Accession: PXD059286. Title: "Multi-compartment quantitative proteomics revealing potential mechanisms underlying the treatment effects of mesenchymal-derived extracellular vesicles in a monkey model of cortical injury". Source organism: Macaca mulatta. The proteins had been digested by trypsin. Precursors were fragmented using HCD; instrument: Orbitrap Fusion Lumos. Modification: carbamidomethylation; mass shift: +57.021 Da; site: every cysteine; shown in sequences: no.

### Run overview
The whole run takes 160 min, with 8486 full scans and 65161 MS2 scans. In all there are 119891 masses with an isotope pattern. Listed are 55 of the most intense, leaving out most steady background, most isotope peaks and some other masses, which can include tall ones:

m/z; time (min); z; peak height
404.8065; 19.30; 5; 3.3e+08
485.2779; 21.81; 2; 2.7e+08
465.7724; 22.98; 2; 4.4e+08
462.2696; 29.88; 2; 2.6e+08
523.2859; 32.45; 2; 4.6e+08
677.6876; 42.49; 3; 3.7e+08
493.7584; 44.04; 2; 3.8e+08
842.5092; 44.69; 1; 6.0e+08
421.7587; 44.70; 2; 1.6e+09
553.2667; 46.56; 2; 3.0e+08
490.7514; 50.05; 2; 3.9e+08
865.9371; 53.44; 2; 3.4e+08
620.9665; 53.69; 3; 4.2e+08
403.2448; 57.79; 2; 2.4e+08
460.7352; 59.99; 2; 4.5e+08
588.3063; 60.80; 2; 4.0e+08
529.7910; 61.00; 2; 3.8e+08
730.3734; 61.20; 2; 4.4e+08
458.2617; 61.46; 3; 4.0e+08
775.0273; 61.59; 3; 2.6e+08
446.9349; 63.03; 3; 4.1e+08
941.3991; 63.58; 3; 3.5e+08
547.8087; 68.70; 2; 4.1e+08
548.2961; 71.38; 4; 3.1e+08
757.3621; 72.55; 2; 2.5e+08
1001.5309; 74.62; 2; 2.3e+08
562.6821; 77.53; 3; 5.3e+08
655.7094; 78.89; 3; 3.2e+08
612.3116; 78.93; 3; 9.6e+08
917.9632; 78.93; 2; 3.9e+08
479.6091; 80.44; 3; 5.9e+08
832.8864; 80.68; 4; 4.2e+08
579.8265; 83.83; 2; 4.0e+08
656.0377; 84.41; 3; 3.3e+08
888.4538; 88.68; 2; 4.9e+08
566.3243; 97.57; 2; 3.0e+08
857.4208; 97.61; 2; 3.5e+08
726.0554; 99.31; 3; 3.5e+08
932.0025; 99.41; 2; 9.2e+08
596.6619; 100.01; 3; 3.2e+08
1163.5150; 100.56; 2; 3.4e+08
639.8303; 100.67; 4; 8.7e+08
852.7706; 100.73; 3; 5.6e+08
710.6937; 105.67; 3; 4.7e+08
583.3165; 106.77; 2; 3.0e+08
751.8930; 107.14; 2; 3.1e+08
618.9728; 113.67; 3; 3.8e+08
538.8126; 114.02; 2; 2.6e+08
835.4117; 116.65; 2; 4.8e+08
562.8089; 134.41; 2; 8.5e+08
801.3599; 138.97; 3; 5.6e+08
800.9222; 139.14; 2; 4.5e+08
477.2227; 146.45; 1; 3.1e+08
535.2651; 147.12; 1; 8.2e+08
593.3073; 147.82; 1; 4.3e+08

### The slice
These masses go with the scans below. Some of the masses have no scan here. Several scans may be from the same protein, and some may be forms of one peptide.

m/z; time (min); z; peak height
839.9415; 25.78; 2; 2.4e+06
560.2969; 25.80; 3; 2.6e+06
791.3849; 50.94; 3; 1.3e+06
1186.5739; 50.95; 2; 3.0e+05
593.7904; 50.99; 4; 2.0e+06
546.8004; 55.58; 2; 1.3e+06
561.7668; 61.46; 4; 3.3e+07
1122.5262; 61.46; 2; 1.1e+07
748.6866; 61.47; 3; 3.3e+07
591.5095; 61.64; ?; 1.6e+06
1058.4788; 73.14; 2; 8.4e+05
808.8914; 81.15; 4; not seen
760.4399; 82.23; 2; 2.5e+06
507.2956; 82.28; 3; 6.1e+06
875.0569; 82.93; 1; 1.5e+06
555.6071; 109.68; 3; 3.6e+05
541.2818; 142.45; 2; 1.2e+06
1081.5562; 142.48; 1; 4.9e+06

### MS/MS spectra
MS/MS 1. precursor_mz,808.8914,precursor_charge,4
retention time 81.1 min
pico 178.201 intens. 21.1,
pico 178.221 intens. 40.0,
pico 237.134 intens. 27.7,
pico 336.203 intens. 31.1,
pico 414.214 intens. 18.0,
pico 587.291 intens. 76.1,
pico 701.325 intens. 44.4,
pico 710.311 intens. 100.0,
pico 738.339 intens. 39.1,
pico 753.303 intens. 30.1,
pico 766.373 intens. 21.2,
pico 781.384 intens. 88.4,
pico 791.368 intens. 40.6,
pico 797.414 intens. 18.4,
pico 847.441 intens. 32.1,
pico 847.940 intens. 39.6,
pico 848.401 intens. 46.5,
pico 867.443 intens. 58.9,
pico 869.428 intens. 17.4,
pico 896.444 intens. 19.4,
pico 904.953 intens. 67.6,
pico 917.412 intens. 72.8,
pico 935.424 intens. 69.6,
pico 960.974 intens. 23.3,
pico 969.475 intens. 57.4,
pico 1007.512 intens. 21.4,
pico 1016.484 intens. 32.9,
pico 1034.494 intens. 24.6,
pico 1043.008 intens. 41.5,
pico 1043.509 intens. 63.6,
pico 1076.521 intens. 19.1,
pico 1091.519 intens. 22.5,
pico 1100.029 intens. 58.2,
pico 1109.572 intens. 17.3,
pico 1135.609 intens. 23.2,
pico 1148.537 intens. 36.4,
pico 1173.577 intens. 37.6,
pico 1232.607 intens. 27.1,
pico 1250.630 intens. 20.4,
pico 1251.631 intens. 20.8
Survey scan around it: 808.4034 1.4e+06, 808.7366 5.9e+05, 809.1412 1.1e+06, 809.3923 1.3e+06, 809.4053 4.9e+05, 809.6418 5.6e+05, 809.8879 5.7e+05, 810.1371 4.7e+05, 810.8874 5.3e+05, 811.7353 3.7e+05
Putative peptide: LYHSEAFSVNFEDTEEAKKQINNYVEK
Certainty: highly likely, 90%
From: Alpha-1-antitrypsin (SERPINA1, F6U0C8)
Ion assignments: 414.214 = b3+, 701.325 = b6+, 766.373 = y6+, 847.441 = y14++, 847.940 = y14++ isotope, 848.401 = b7+, 896.444 = y15-NH3++, 904.953 = y15++, 917.412 = b8-H2O+, 935.424 = b8+, 969.475 = y16++, 1007.512 = y8+, 1016.484 = b9-H2O+, 1034.494 = b9+, 1043.008 = y17++, 1043.509 = y17++ isotope, 1091.519 = y18-NH3++, 1100.029 = y18++, 1135.609 = y9+, 1148.537 = b10+
Probably mixed in: DHLHGPPLPQGTPPLLPM[Oxidation]SCSR (3+, m/z 808.40): 753.303 = y6+, 867.443 = b8+, 1076.521 = y9+, 1173.577 = y10+, 1250.630 = b12+

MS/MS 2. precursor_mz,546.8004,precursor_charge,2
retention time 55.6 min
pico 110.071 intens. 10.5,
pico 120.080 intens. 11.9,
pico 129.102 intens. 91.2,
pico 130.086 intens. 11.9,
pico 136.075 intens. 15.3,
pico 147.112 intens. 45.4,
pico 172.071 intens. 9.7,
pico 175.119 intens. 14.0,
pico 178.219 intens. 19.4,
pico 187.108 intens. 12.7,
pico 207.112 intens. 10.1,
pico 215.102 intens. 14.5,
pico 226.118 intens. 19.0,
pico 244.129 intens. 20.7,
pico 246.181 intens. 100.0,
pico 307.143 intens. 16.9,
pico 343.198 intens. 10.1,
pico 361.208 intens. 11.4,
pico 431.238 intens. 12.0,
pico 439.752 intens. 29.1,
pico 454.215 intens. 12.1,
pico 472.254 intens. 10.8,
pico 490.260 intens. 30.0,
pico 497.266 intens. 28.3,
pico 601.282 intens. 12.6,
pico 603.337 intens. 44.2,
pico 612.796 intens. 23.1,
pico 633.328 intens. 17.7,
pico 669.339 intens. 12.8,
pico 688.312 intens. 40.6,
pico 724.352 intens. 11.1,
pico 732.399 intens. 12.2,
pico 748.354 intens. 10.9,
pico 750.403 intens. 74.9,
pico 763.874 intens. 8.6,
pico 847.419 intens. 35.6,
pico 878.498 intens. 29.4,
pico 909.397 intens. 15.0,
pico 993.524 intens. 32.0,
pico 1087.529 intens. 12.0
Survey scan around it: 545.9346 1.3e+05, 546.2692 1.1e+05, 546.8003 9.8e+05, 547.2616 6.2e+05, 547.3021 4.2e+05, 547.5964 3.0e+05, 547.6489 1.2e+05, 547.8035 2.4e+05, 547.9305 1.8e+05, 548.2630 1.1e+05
Putative peptide: VDKFLEDVK
Certainty: almost certain, 99%
From: Alpha-1-antitrypsin (SERPINA1, F6U0C8)
Ion assignments: 120.080 = imm. F, 129.102 = y1-H2O+, 130.086 = y1-NH3+, 147.112 = y1+, 187.108 = a2+, 215.102 = b2+, 244.129 = internal DK, 246.181 = y2+, 343.198 = b3+, 361.208 = y3+, 431.238 = y7-NH3++, 439.752 = y7++, 472.254 = b4-H2O+, 490.260 = b4+, 497.266 = y8++, 603.337 = y5+, 732.399 = b6+, 750.403 = y6+, 847.419 = b7+, 878.498 = y7+, 993.524 = y8+

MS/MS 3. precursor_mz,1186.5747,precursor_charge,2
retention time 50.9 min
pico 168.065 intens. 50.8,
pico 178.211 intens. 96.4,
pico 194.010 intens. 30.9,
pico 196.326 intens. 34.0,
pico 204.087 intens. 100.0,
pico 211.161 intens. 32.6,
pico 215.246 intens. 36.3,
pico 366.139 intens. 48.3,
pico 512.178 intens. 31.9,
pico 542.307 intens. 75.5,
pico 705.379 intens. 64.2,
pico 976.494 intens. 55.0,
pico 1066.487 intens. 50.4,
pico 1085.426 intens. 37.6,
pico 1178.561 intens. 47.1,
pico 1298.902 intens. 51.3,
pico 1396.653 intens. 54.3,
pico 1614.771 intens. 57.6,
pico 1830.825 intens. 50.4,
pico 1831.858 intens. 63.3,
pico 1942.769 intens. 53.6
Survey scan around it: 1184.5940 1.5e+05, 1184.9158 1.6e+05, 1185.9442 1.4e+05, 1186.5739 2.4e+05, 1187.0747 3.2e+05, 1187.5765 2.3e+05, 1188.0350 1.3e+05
Putative peptide: KLYHSEAFSVNFEDTEEAKK
Certainty: about even, 60%
From: Alpha-1-antitrypsin (SERPINA1, F6U0C8), if the peptide is right
Ion assignments: 542.307 = b4+, 705.379 = y6+, 976.494 = b8+, 1396.653 = y12+, 1614.771 = y14+, 1830.825 = y16+

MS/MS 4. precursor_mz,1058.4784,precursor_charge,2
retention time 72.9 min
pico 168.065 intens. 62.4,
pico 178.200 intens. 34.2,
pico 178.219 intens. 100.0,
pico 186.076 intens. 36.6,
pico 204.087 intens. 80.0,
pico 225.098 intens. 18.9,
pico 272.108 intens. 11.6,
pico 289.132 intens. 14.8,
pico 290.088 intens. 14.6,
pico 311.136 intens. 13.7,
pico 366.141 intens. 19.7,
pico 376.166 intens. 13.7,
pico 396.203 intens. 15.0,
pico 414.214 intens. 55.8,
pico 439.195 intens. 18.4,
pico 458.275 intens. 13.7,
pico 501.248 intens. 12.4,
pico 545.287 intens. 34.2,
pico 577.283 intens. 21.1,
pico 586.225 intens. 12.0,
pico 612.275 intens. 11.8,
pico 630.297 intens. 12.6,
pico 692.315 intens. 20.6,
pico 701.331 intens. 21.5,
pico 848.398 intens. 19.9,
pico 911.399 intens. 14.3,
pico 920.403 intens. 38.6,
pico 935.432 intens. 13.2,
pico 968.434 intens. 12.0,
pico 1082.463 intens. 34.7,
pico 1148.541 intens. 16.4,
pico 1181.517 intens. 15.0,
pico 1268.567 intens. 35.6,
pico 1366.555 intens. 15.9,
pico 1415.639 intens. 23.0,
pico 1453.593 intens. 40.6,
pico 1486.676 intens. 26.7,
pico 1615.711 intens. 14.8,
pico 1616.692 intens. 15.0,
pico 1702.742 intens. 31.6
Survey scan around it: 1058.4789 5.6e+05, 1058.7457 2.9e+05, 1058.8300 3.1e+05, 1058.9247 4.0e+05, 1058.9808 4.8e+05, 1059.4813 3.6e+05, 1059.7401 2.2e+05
Against scan 1, the neutral mass is about 1116.59 Da lighter. The peaks in common include that scan's b3+, b6+, b7+, b8+ and b10+.
Putative peptide: LYHSEAFSVNFEDTEEAK
Certainty: almost certain, 99%
From: Alpha-1-antitrypsin (SERPINA1, F6U0C8)
Ion assignments: 225.098 = internal HS, 396.203 = b3-H2O+, 414.214 = b3+, 501.248 = b4+, 577.283 = y5+, 612.275 = b5-H2O+, 630.297 = b5+, 692.315 = y6+, 701.331 = b6+, 848.398 = b7+, 911.399 = y16-H2O++, 920.403 = y16++, 935.432 = b8+, 968.434 = y8+, 1082.463 = y9+, 1148.541 = b10+, 1181.517 = y10+, 1268.567 = y11+, 1415.639 = y12+, 1486.676 = y13+, 1615.711 = y14+, 1702.742 = y15+

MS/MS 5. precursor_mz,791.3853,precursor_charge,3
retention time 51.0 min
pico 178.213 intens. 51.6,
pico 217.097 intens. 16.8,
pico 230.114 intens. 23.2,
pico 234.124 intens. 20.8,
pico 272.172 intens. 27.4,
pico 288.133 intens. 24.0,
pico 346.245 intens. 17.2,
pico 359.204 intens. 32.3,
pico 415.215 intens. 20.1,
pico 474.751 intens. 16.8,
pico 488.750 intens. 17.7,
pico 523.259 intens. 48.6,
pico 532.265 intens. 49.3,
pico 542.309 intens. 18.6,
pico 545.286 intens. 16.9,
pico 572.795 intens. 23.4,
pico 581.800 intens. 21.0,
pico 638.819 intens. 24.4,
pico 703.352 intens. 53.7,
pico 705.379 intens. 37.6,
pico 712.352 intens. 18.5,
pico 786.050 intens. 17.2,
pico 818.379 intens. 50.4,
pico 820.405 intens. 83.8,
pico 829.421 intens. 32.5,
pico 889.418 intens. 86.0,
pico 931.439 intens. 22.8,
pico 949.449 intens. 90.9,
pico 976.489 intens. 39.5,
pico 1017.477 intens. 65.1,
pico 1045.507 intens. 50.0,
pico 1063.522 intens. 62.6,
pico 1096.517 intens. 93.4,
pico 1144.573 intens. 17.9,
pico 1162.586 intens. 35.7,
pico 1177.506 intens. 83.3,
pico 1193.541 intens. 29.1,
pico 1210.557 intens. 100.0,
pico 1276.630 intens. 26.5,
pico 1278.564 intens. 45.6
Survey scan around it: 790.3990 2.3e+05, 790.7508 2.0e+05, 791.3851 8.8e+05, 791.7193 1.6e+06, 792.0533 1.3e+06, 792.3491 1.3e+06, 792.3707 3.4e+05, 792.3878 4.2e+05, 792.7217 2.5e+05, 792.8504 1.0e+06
Putative peptide: KLYHSEAFSVNFEDTEEAKK
Certainty: almost certain, 99%
From: Alpha-1-antitrypsin (SERPINA1, F6U0C8)
Ion assignments: 346.245 = y3+, 415.215 = b7++, 488.750 = b8++, 523.259 = b9-H2O++, 532.265 = b9++, 542.309 = b4+, 572.795 = b10-H2O++, 581.800 = b10++, 638.819 = b11++, 703.352 = b12-H2O++, 705.379 = y6+, 712.352 = b12++, 820.405 = y7+, 829.421 = b7+, 931.439 = y8-H2O+, 949.449 = y8+, 976.489 = b8+, 1045.507 = b9-H2O+, 1063.522 = b9+, 1096.517 = y9+, 1144.573 = b10-H2O+, 1162.586 = b10+, 1193.541 = y10-NH3+, 1210.557 = y10+, 1276.630 = b11+
Probably mixed in: FSATCQADGTWSPR (2+, m/z 792.35): 272.172 = y2+, 359.204 = y3+, 545.286 = y4+, 818.379 = y7+, 889.418 = y8+, 1017.477 = y9+, 1177.506 = y10+

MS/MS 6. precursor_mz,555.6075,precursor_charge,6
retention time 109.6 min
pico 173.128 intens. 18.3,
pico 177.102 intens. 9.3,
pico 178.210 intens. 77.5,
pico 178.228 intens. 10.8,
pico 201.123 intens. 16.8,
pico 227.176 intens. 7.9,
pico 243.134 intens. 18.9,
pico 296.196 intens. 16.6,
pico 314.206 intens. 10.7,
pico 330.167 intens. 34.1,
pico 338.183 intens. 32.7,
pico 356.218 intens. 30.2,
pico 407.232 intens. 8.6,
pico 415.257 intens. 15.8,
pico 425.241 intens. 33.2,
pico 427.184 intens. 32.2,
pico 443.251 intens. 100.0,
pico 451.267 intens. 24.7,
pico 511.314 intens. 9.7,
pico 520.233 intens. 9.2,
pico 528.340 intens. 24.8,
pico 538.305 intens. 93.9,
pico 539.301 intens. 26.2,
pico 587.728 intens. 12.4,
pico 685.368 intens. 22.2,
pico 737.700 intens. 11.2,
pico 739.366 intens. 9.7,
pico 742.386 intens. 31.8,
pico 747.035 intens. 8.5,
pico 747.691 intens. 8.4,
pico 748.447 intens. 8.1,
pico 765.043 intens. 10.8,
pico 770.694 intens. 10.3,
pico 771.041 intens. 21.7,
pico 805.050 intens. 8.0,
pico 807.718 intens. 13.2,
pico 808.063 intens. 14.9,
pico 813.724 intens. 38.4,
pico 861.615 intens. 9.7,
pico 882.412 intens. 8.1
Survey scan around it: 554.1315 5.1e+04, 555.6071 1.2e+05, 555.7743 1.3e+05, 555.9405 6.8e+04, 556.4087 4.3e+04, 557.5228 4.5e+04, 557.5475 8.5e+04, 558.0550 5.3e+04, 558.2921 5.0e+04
Putative peptide: TDTSHHDQDHPTLNKITPSLAEFGFSLYR via the M+1 peak
Certainty: highly likely, 90%
From: Alpha-1-antitrypsin (SERPINA1, F6U0C8)
Ion assignments: 338.183 = y2+, 451.267 = y3+, 538.305 = y4+, 587.728 = b10++, 685.368 = y5+, 742.386 = y6+, 747.035 = b20+++, 770.694 = b21+++, 813.724 = b22+++

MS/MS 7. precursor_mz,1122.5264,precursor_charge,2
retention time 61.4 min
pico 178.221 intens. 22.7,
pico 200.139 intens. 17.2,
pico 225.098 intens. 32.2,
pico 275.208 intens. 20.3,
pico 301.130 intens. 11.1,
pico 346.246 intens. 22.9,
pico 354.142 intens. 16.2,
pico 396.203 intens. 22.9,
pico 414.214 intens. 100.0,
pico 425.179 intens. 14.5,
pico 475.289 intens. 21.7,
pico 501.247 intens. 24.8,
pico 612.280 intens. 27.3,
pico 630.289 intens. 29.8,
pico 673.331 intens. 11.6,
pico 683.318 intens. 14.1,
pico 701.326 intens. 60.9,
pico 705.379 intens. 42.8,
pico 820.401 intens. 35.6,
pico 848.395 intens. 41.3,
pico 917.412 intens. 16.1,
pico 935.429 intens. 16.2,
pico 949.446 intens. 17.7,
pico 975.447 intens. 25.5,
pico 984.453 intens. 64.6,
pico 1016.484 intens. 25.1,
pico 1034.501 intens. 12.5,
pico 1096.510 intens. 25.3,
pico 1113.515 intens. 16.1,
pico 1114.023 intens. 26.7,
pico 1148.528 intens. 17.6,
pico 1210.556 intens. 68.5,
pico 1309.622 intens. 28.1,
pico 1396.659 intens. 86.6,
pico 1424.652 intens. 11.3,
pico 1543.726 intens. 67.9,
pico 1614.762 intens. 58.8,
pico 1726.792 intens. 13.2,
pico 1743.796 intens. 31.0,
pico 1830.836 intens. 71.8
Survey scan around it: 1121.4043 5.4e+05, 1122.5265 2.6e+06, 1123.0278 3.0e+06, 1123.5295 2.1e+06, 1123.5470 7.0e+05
Against scan 5, this peptide measures about 128.10 Da lighter. Recurring here: scan 5's y3+, y6+, y7+, y8+, y9+ and y10+. Shifted by that mass: that scan's b4+ to 414.214 (b3+ here), b7+ to 701.326 (b6+ here), b8+ to 848.395 (b7+ here), b9+ to 935.429 (b8+ here), b10+ to 1034.501 (b9+ here).
Putative peptide: LYHSEAFSVNFEDTEEAKK
Certainty: almost certain, 99%
From: Alpha-1-antitrypsin (SERPINA1, F6U0C8)
Ion assignments: 200.139 = internal AK, 225.098 = internal HS, 275.208 = y2+, 301.130 = internal YH, 346.246 = y3+, 354.142 = internal HSE, 396.203 = b3-H2O+, 414.214 = b3+, 425.179 = internal HSEA, 475.289 = y4+, 501.247 = b4+, 612.280 = b5-H2O+, 630.289 = b5+, 673.331 = a6+, 683.318 = b6-H2O+, 701.326 = b6+, 705.379 = y6+, 820.401 = y7+, 848.395 = b7+, 917.412 = b8-H2O+, 935.429 = b8+, 949.446 = y8+, 975.447 = y17-H2O++, 984.453 = y17++, 1016.484 = b9-H2O+, 1034.501 = b9+, 1096.510 = y9+, 1113.515 = precursor-H2O++, 1114.023 = precursor-NH3++, 1148.528 = b10+, 1210.556 = y10+, 1309.622 = y11+, 1396.659 = y12+, 1424.652 = b12+, 1543.726 = y13+, 1614.762 = y14+, 1726.792 = y15-NH3+, 1743.796 = y15+, 1830.836 = y16+

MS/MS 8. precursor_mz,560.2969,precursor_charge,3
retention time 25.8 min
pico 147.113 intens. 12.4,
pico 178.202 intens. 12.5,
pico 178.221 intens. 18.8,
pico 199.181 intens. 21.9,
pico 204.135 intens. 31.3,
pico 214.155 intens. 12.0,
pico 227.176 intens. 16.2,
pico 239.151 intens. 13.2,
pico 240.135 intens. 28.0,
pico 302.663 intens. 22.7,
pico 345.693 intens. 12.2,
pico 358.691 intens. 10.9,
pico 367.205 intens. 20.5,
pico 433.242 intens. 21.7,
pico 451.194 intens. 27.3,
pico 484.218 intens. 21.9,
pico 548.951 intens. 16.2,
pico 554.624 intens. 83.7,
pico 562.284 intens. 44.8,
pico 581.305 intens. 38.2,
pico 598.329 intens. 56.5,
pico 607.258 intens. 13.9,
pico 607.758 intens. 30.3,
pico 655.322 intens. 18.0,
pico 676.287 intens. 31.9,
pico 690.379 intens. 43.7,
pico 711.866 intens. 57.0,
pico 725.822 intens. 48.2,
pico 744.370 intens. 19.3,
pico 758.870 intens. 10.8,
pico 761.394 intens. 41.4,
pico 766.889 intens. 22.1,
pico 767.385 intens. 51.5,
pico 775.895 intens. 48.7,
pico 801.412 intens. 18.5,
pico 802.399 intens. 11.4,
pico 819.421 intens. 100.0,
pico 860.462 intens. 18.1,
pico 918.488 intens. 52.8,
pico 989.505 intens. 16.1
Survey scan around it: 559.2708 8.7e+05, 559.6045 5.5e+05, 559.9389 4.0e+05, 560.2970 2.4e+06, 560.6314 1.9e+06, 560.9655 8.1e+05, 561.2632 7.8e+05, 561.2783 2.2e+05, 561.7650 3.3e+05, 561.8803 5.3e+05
Putative peptide: KQINNYVEKETQGK
Certainty: almost certain, 99%
From: Alpha-1-antitrypsin (SERPINA1, F6U0C8)
Ion assignments: 147.113 = y1+, 204.135 = y2+, 239.151 = b2-H2O+, 240.135 = b2-NH3+, 345.693 = y6++, 433.242 = y4+, 554.624 = precursor-NH3+++, 562.284 = y5+, 581.305 = b5-NH3+, 598.329 = b5+, 655.322 = y11++, 690.379 = y6+, 711.866 = y12++, 744.370 = b6-NH3+, 761.394 = b6+, 766.889 = b13++, 767.385 = y13-NH3++, 775.895 = y13++, 801.412 = y7-H2O+, 802.399 = y7-NH3+, 819.421 = y7+, 860.462 = b7+, 918.488 = y8+, 989.505 = b8+

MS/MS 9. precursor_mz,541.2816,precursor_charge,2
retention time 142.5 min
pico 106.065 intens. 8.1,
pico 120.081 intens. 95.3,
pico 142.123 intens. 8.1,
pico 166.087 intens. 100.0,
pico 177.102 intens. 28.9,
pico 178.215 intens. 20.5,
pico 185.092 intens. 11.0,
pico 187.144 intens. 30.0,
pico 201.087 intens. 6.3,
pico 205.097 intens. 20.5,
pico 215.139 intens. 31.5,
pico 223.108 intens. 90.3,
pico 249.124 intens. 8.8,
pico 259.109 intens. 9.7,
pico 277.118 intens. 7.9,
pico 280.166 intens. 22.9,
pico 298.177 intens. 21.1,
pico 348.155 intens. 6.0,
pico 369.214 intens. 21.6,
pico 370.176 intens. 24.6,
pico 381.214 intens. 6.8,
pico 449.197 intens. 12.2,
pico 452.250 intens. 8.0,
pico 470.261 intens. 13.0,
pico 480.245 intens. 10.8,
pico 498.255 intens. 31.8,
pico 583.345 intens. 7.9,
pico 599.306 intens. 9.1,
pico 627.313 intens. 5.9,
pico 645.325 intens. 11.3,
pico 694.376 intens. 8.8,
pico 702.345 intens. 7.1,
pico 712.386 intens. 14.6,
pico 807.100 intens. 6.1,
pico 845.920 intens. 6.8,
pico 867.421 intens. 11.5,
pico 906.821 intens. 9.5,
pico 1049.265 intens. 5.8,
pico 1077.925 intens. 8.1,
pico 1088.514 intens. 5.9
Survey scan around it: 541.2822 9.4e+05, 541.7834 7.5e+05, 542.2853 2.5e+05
Putative peptide: ITPSLAEFGF
Certainty: highly likely, 95%
From: Alpha-1-antitrypsin (SERPINA1, F6U0C8)
Ion assignments: 120.081 = imm. F, 166.087 = y1+, 185.092 = internal PS, 187.144 = a2+, 201.087 = internal AE, 205.097 = y2-H2O+, 215.139 = b2+, 223.108 = y2+, 249.124 = internal EF-CO, 259.109 = internal EF-H2O, 277.118 = internal EF, 280.166 = internal PSL-H2O, 298.177 = internal PSL, 348.155 = internal AEF, 369.214 = internal PSLA, 370.176 = y3+, 381.214 = b4-H2O+, 498.255 = internal PSLAE, 583.345 = b6+, 645.325 = internal PSLAEF, 694.376 = b7-H2O+, 712.386 = b7+, 867.421 = y8+

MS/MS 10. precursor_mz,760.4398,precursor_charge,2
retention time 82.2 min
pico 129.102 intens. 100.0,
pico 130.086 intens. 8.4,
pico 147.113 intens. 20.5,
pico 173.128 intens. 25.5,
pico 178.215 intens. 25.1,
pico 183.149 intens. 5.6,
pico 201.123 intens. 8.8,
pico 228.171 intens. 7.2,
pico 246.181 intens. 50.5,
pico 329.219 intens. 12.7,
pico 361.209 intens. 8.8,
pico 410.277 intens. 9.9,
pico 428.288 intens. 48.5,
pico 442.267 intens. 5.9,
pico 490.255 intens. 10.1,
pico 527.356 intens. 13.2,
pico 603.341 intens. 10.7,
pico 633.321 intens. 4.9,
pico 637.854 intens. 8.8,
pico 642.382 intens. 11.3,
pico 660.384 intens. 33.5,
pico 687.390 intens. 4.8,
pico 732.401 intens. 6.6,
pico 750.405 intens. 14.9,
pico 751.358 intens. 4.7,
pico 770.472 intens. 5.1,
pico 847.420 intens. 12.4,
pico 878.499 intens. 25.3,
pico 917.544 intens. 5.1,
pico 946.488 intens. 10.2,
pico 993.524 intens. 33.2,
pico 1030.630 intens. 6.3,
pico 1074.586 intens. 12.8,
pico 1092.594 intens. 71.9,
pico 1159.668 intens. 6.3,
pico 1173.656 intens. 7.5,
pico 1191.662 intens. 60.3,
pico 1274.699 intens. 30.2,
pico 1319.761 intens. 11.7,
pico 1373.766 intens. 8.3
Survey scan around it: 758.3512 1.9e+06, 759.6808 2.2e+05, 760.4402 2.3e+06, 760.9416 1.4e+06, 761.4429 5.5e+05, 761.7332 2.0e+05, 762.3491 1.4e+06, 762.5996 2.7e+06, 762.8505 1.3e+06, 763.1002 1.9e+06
Relative to scan 2, the neutral mass is about 427.28 Da heavier. Shared peaks include that scan's y1+, y2+, y3+, y5+, y6+, y7+ and y8+. Shifted by that mass: that scan's b2+ to 642.382 (b6+ here), b3+ to 770.472 (b7+ here), b4+ to 917.544 (b8+ here), b6+ to 1159.668 (b10+ here), b7+ to 1274.699 (b11+ here).
Putative peptide: SLKVVDKFLEDVK
Certainty: almost certain, 99%
From: Alpha-1-antitrypsin (SERPINA1, F6U0C8)
Ion assignments: 129.102 = y1-H2O+, 130.086 = y1-NH3+, 147.113 = y1+, 173.128 = a2+, 201.123 = b2+, 228.171 = y2-H2O+, 246.181 = y2+, 329.219 = b3+, 361.209 = y3+, 410.277 = b4-H2O+, 428.288 = b4+, 442.267 = internal KVVD, 490.255 = y4+, 527.356 = b5+, 603.341 = y5+, 637.854 = b11++, 642.382 = b6+, 660.384 = y11++, 687.390 = b12++, 732.401 = y6-H2O+, 750.405 = y6+, 770.472 = b7+, 878.499 = y7+, 917.544 = b8+, 993.524 = y8+, 1030.630 = b9+, 1074.586 = y9-H2O+, 1092.594 = y9+, 1159.668 = b10+, 1173.656 = y10-H2O+, 1191.662 = y10+, 1274.699 = b11+, 1319.761 = y11+, 1373.766 = b12+

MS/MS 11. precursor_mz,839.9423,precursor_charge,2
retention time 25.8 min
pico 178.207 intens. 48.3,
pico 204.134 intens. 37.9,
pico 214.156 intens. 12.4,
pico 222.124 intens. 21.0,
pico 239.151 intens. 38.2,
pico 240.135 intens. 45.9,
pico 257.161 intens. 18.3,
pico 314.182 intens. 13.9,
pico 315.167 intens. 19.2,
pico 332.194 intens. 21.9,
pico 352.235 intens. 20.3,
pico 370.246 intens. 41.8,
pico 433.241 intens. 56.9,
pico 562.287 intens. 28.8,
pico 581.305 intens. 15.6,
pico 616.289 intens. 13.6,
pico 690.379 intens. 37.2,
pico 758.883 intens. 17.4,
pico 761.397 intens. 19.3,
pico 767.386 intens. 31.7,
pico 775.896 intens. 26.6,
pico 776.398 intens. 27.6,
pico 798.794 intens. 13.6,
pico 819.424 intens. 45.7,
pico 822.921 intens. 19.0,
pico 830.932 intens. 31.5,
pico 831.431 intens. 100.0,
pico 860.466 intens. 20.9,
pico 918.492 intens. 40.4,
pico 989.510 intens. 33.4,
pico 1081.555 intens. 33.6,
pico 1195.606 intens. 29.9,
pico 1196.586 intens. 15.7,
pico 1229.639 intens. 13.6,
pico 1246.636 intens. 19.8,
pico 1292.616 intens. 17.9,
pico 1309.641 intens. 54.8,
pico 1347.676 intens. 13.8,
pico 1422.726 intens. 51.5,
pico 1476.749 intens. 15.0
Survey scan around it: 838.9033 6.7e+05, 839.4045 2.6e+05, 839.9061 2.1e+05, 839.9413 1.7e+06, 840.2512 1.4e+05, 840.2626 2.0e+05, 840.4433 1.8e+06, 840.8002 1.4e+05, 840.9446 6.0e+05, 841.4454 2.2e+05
Same neutral mass as scan 8, at another charge and at about the same time. Shared peaks include scan 8's b8+, y2+, y4+, y5+, y6+, y7+, y8+ and y13++.
Putative peptide: KQINNYVEKETQGK
Certainty: almost certain, 99%
From: Alpha-1-antitrypsin (SERPINA1, F6U0C8)
Ion assignments: 204.134 = y2+, 239.151 = b2-H2O+, 240.135 = b2-NH3+, 257.161 = b2+, 314.182 = y3-H2O+, 315.167 = y3-NH3+, 332.194 = y3+, 352.235 = b3-H2O+, 370.246 = b3+, 433.241 = y4+, 562.287 = y5+, 581.305 = b5-NH3+, 690.379 = y6+, 761.397 = b6+, 767.386 = y13-NH3++, 775.896 = y13++, 776.398 = y13++ isotope, 819.424 = y7+, 830.932 = precursor-H2O++, 831.431 = precursor-NH3++, 860.466 = b7+, 918.492 = y8+, 989.510 = b8+, 1081.555 = y9+, 1195.606 = y10+, 1246.636 = b10+, 1292.616 = y11-NH3+, 1309.641 = y11+, 1422.726 = y12+

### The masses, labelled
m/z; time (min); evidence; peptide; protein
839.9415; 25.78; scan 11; KQINNYVEKETQGK; SERPINA1
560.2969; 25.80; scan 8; KQINNYVEKETQGK; SERPINA1
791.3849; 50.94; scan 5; KLYHSEAFSVNFEDTEEAKK; SERPINA1
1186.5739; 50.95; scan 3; KLYHSEAFSVNFEDTEEAKK (uncertain); SERPINA1, if the peptide is right
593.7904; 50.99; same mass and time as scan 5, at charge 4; KLYHSEAFSVNFEDTEEAKK; SERPINA1
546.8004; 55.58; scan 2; VDKFLEDVK; SERPINA1
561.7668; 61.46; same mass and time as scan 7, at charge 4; LYHSEAFSVNFEDTEEAKK; SERPINA1
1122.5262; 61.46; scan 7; LYHSEAFSVNFEDTEEAKK; SERPINA1
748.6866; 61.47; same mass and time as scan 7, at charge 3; LYHSEAFSVNFEDTEEAKK; SERPINA1
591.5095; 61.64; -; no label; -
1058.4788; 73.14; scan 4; LYHSEAFSVNFEDTEEAK; SERPINA1
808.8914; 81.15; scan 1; LYHSEAFSVNFEDTEEAKKQINNYVEK; SERPINA1
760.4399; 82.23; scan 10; SLKVVDKFLEDVK; SERPINA1
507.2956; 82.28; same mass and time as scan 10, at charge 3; SLKVVDKFLEDVK; SERPINA1
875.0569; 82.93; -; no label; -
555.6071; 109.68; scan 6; TDTSHHDQDHPTLNKITPSLAEFGFSLYR via the M+1 peak; SERPINA1
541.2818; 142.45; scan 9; ITPSLAEFGF; SERPINA1
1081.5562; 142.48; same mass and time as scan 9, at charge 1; ITPSLAEFGF; SERPINA1

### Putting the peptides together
- Scans 1, 2, 4, 5, 6, 7, 8, 9, 10 and 11: 9 peptides of Alpha-1-antitrypsin (SERPINA1, F6U0C8). These scans cover residues 75-103 and 187-232 of its 458 residues. Scan 3 may belong here too.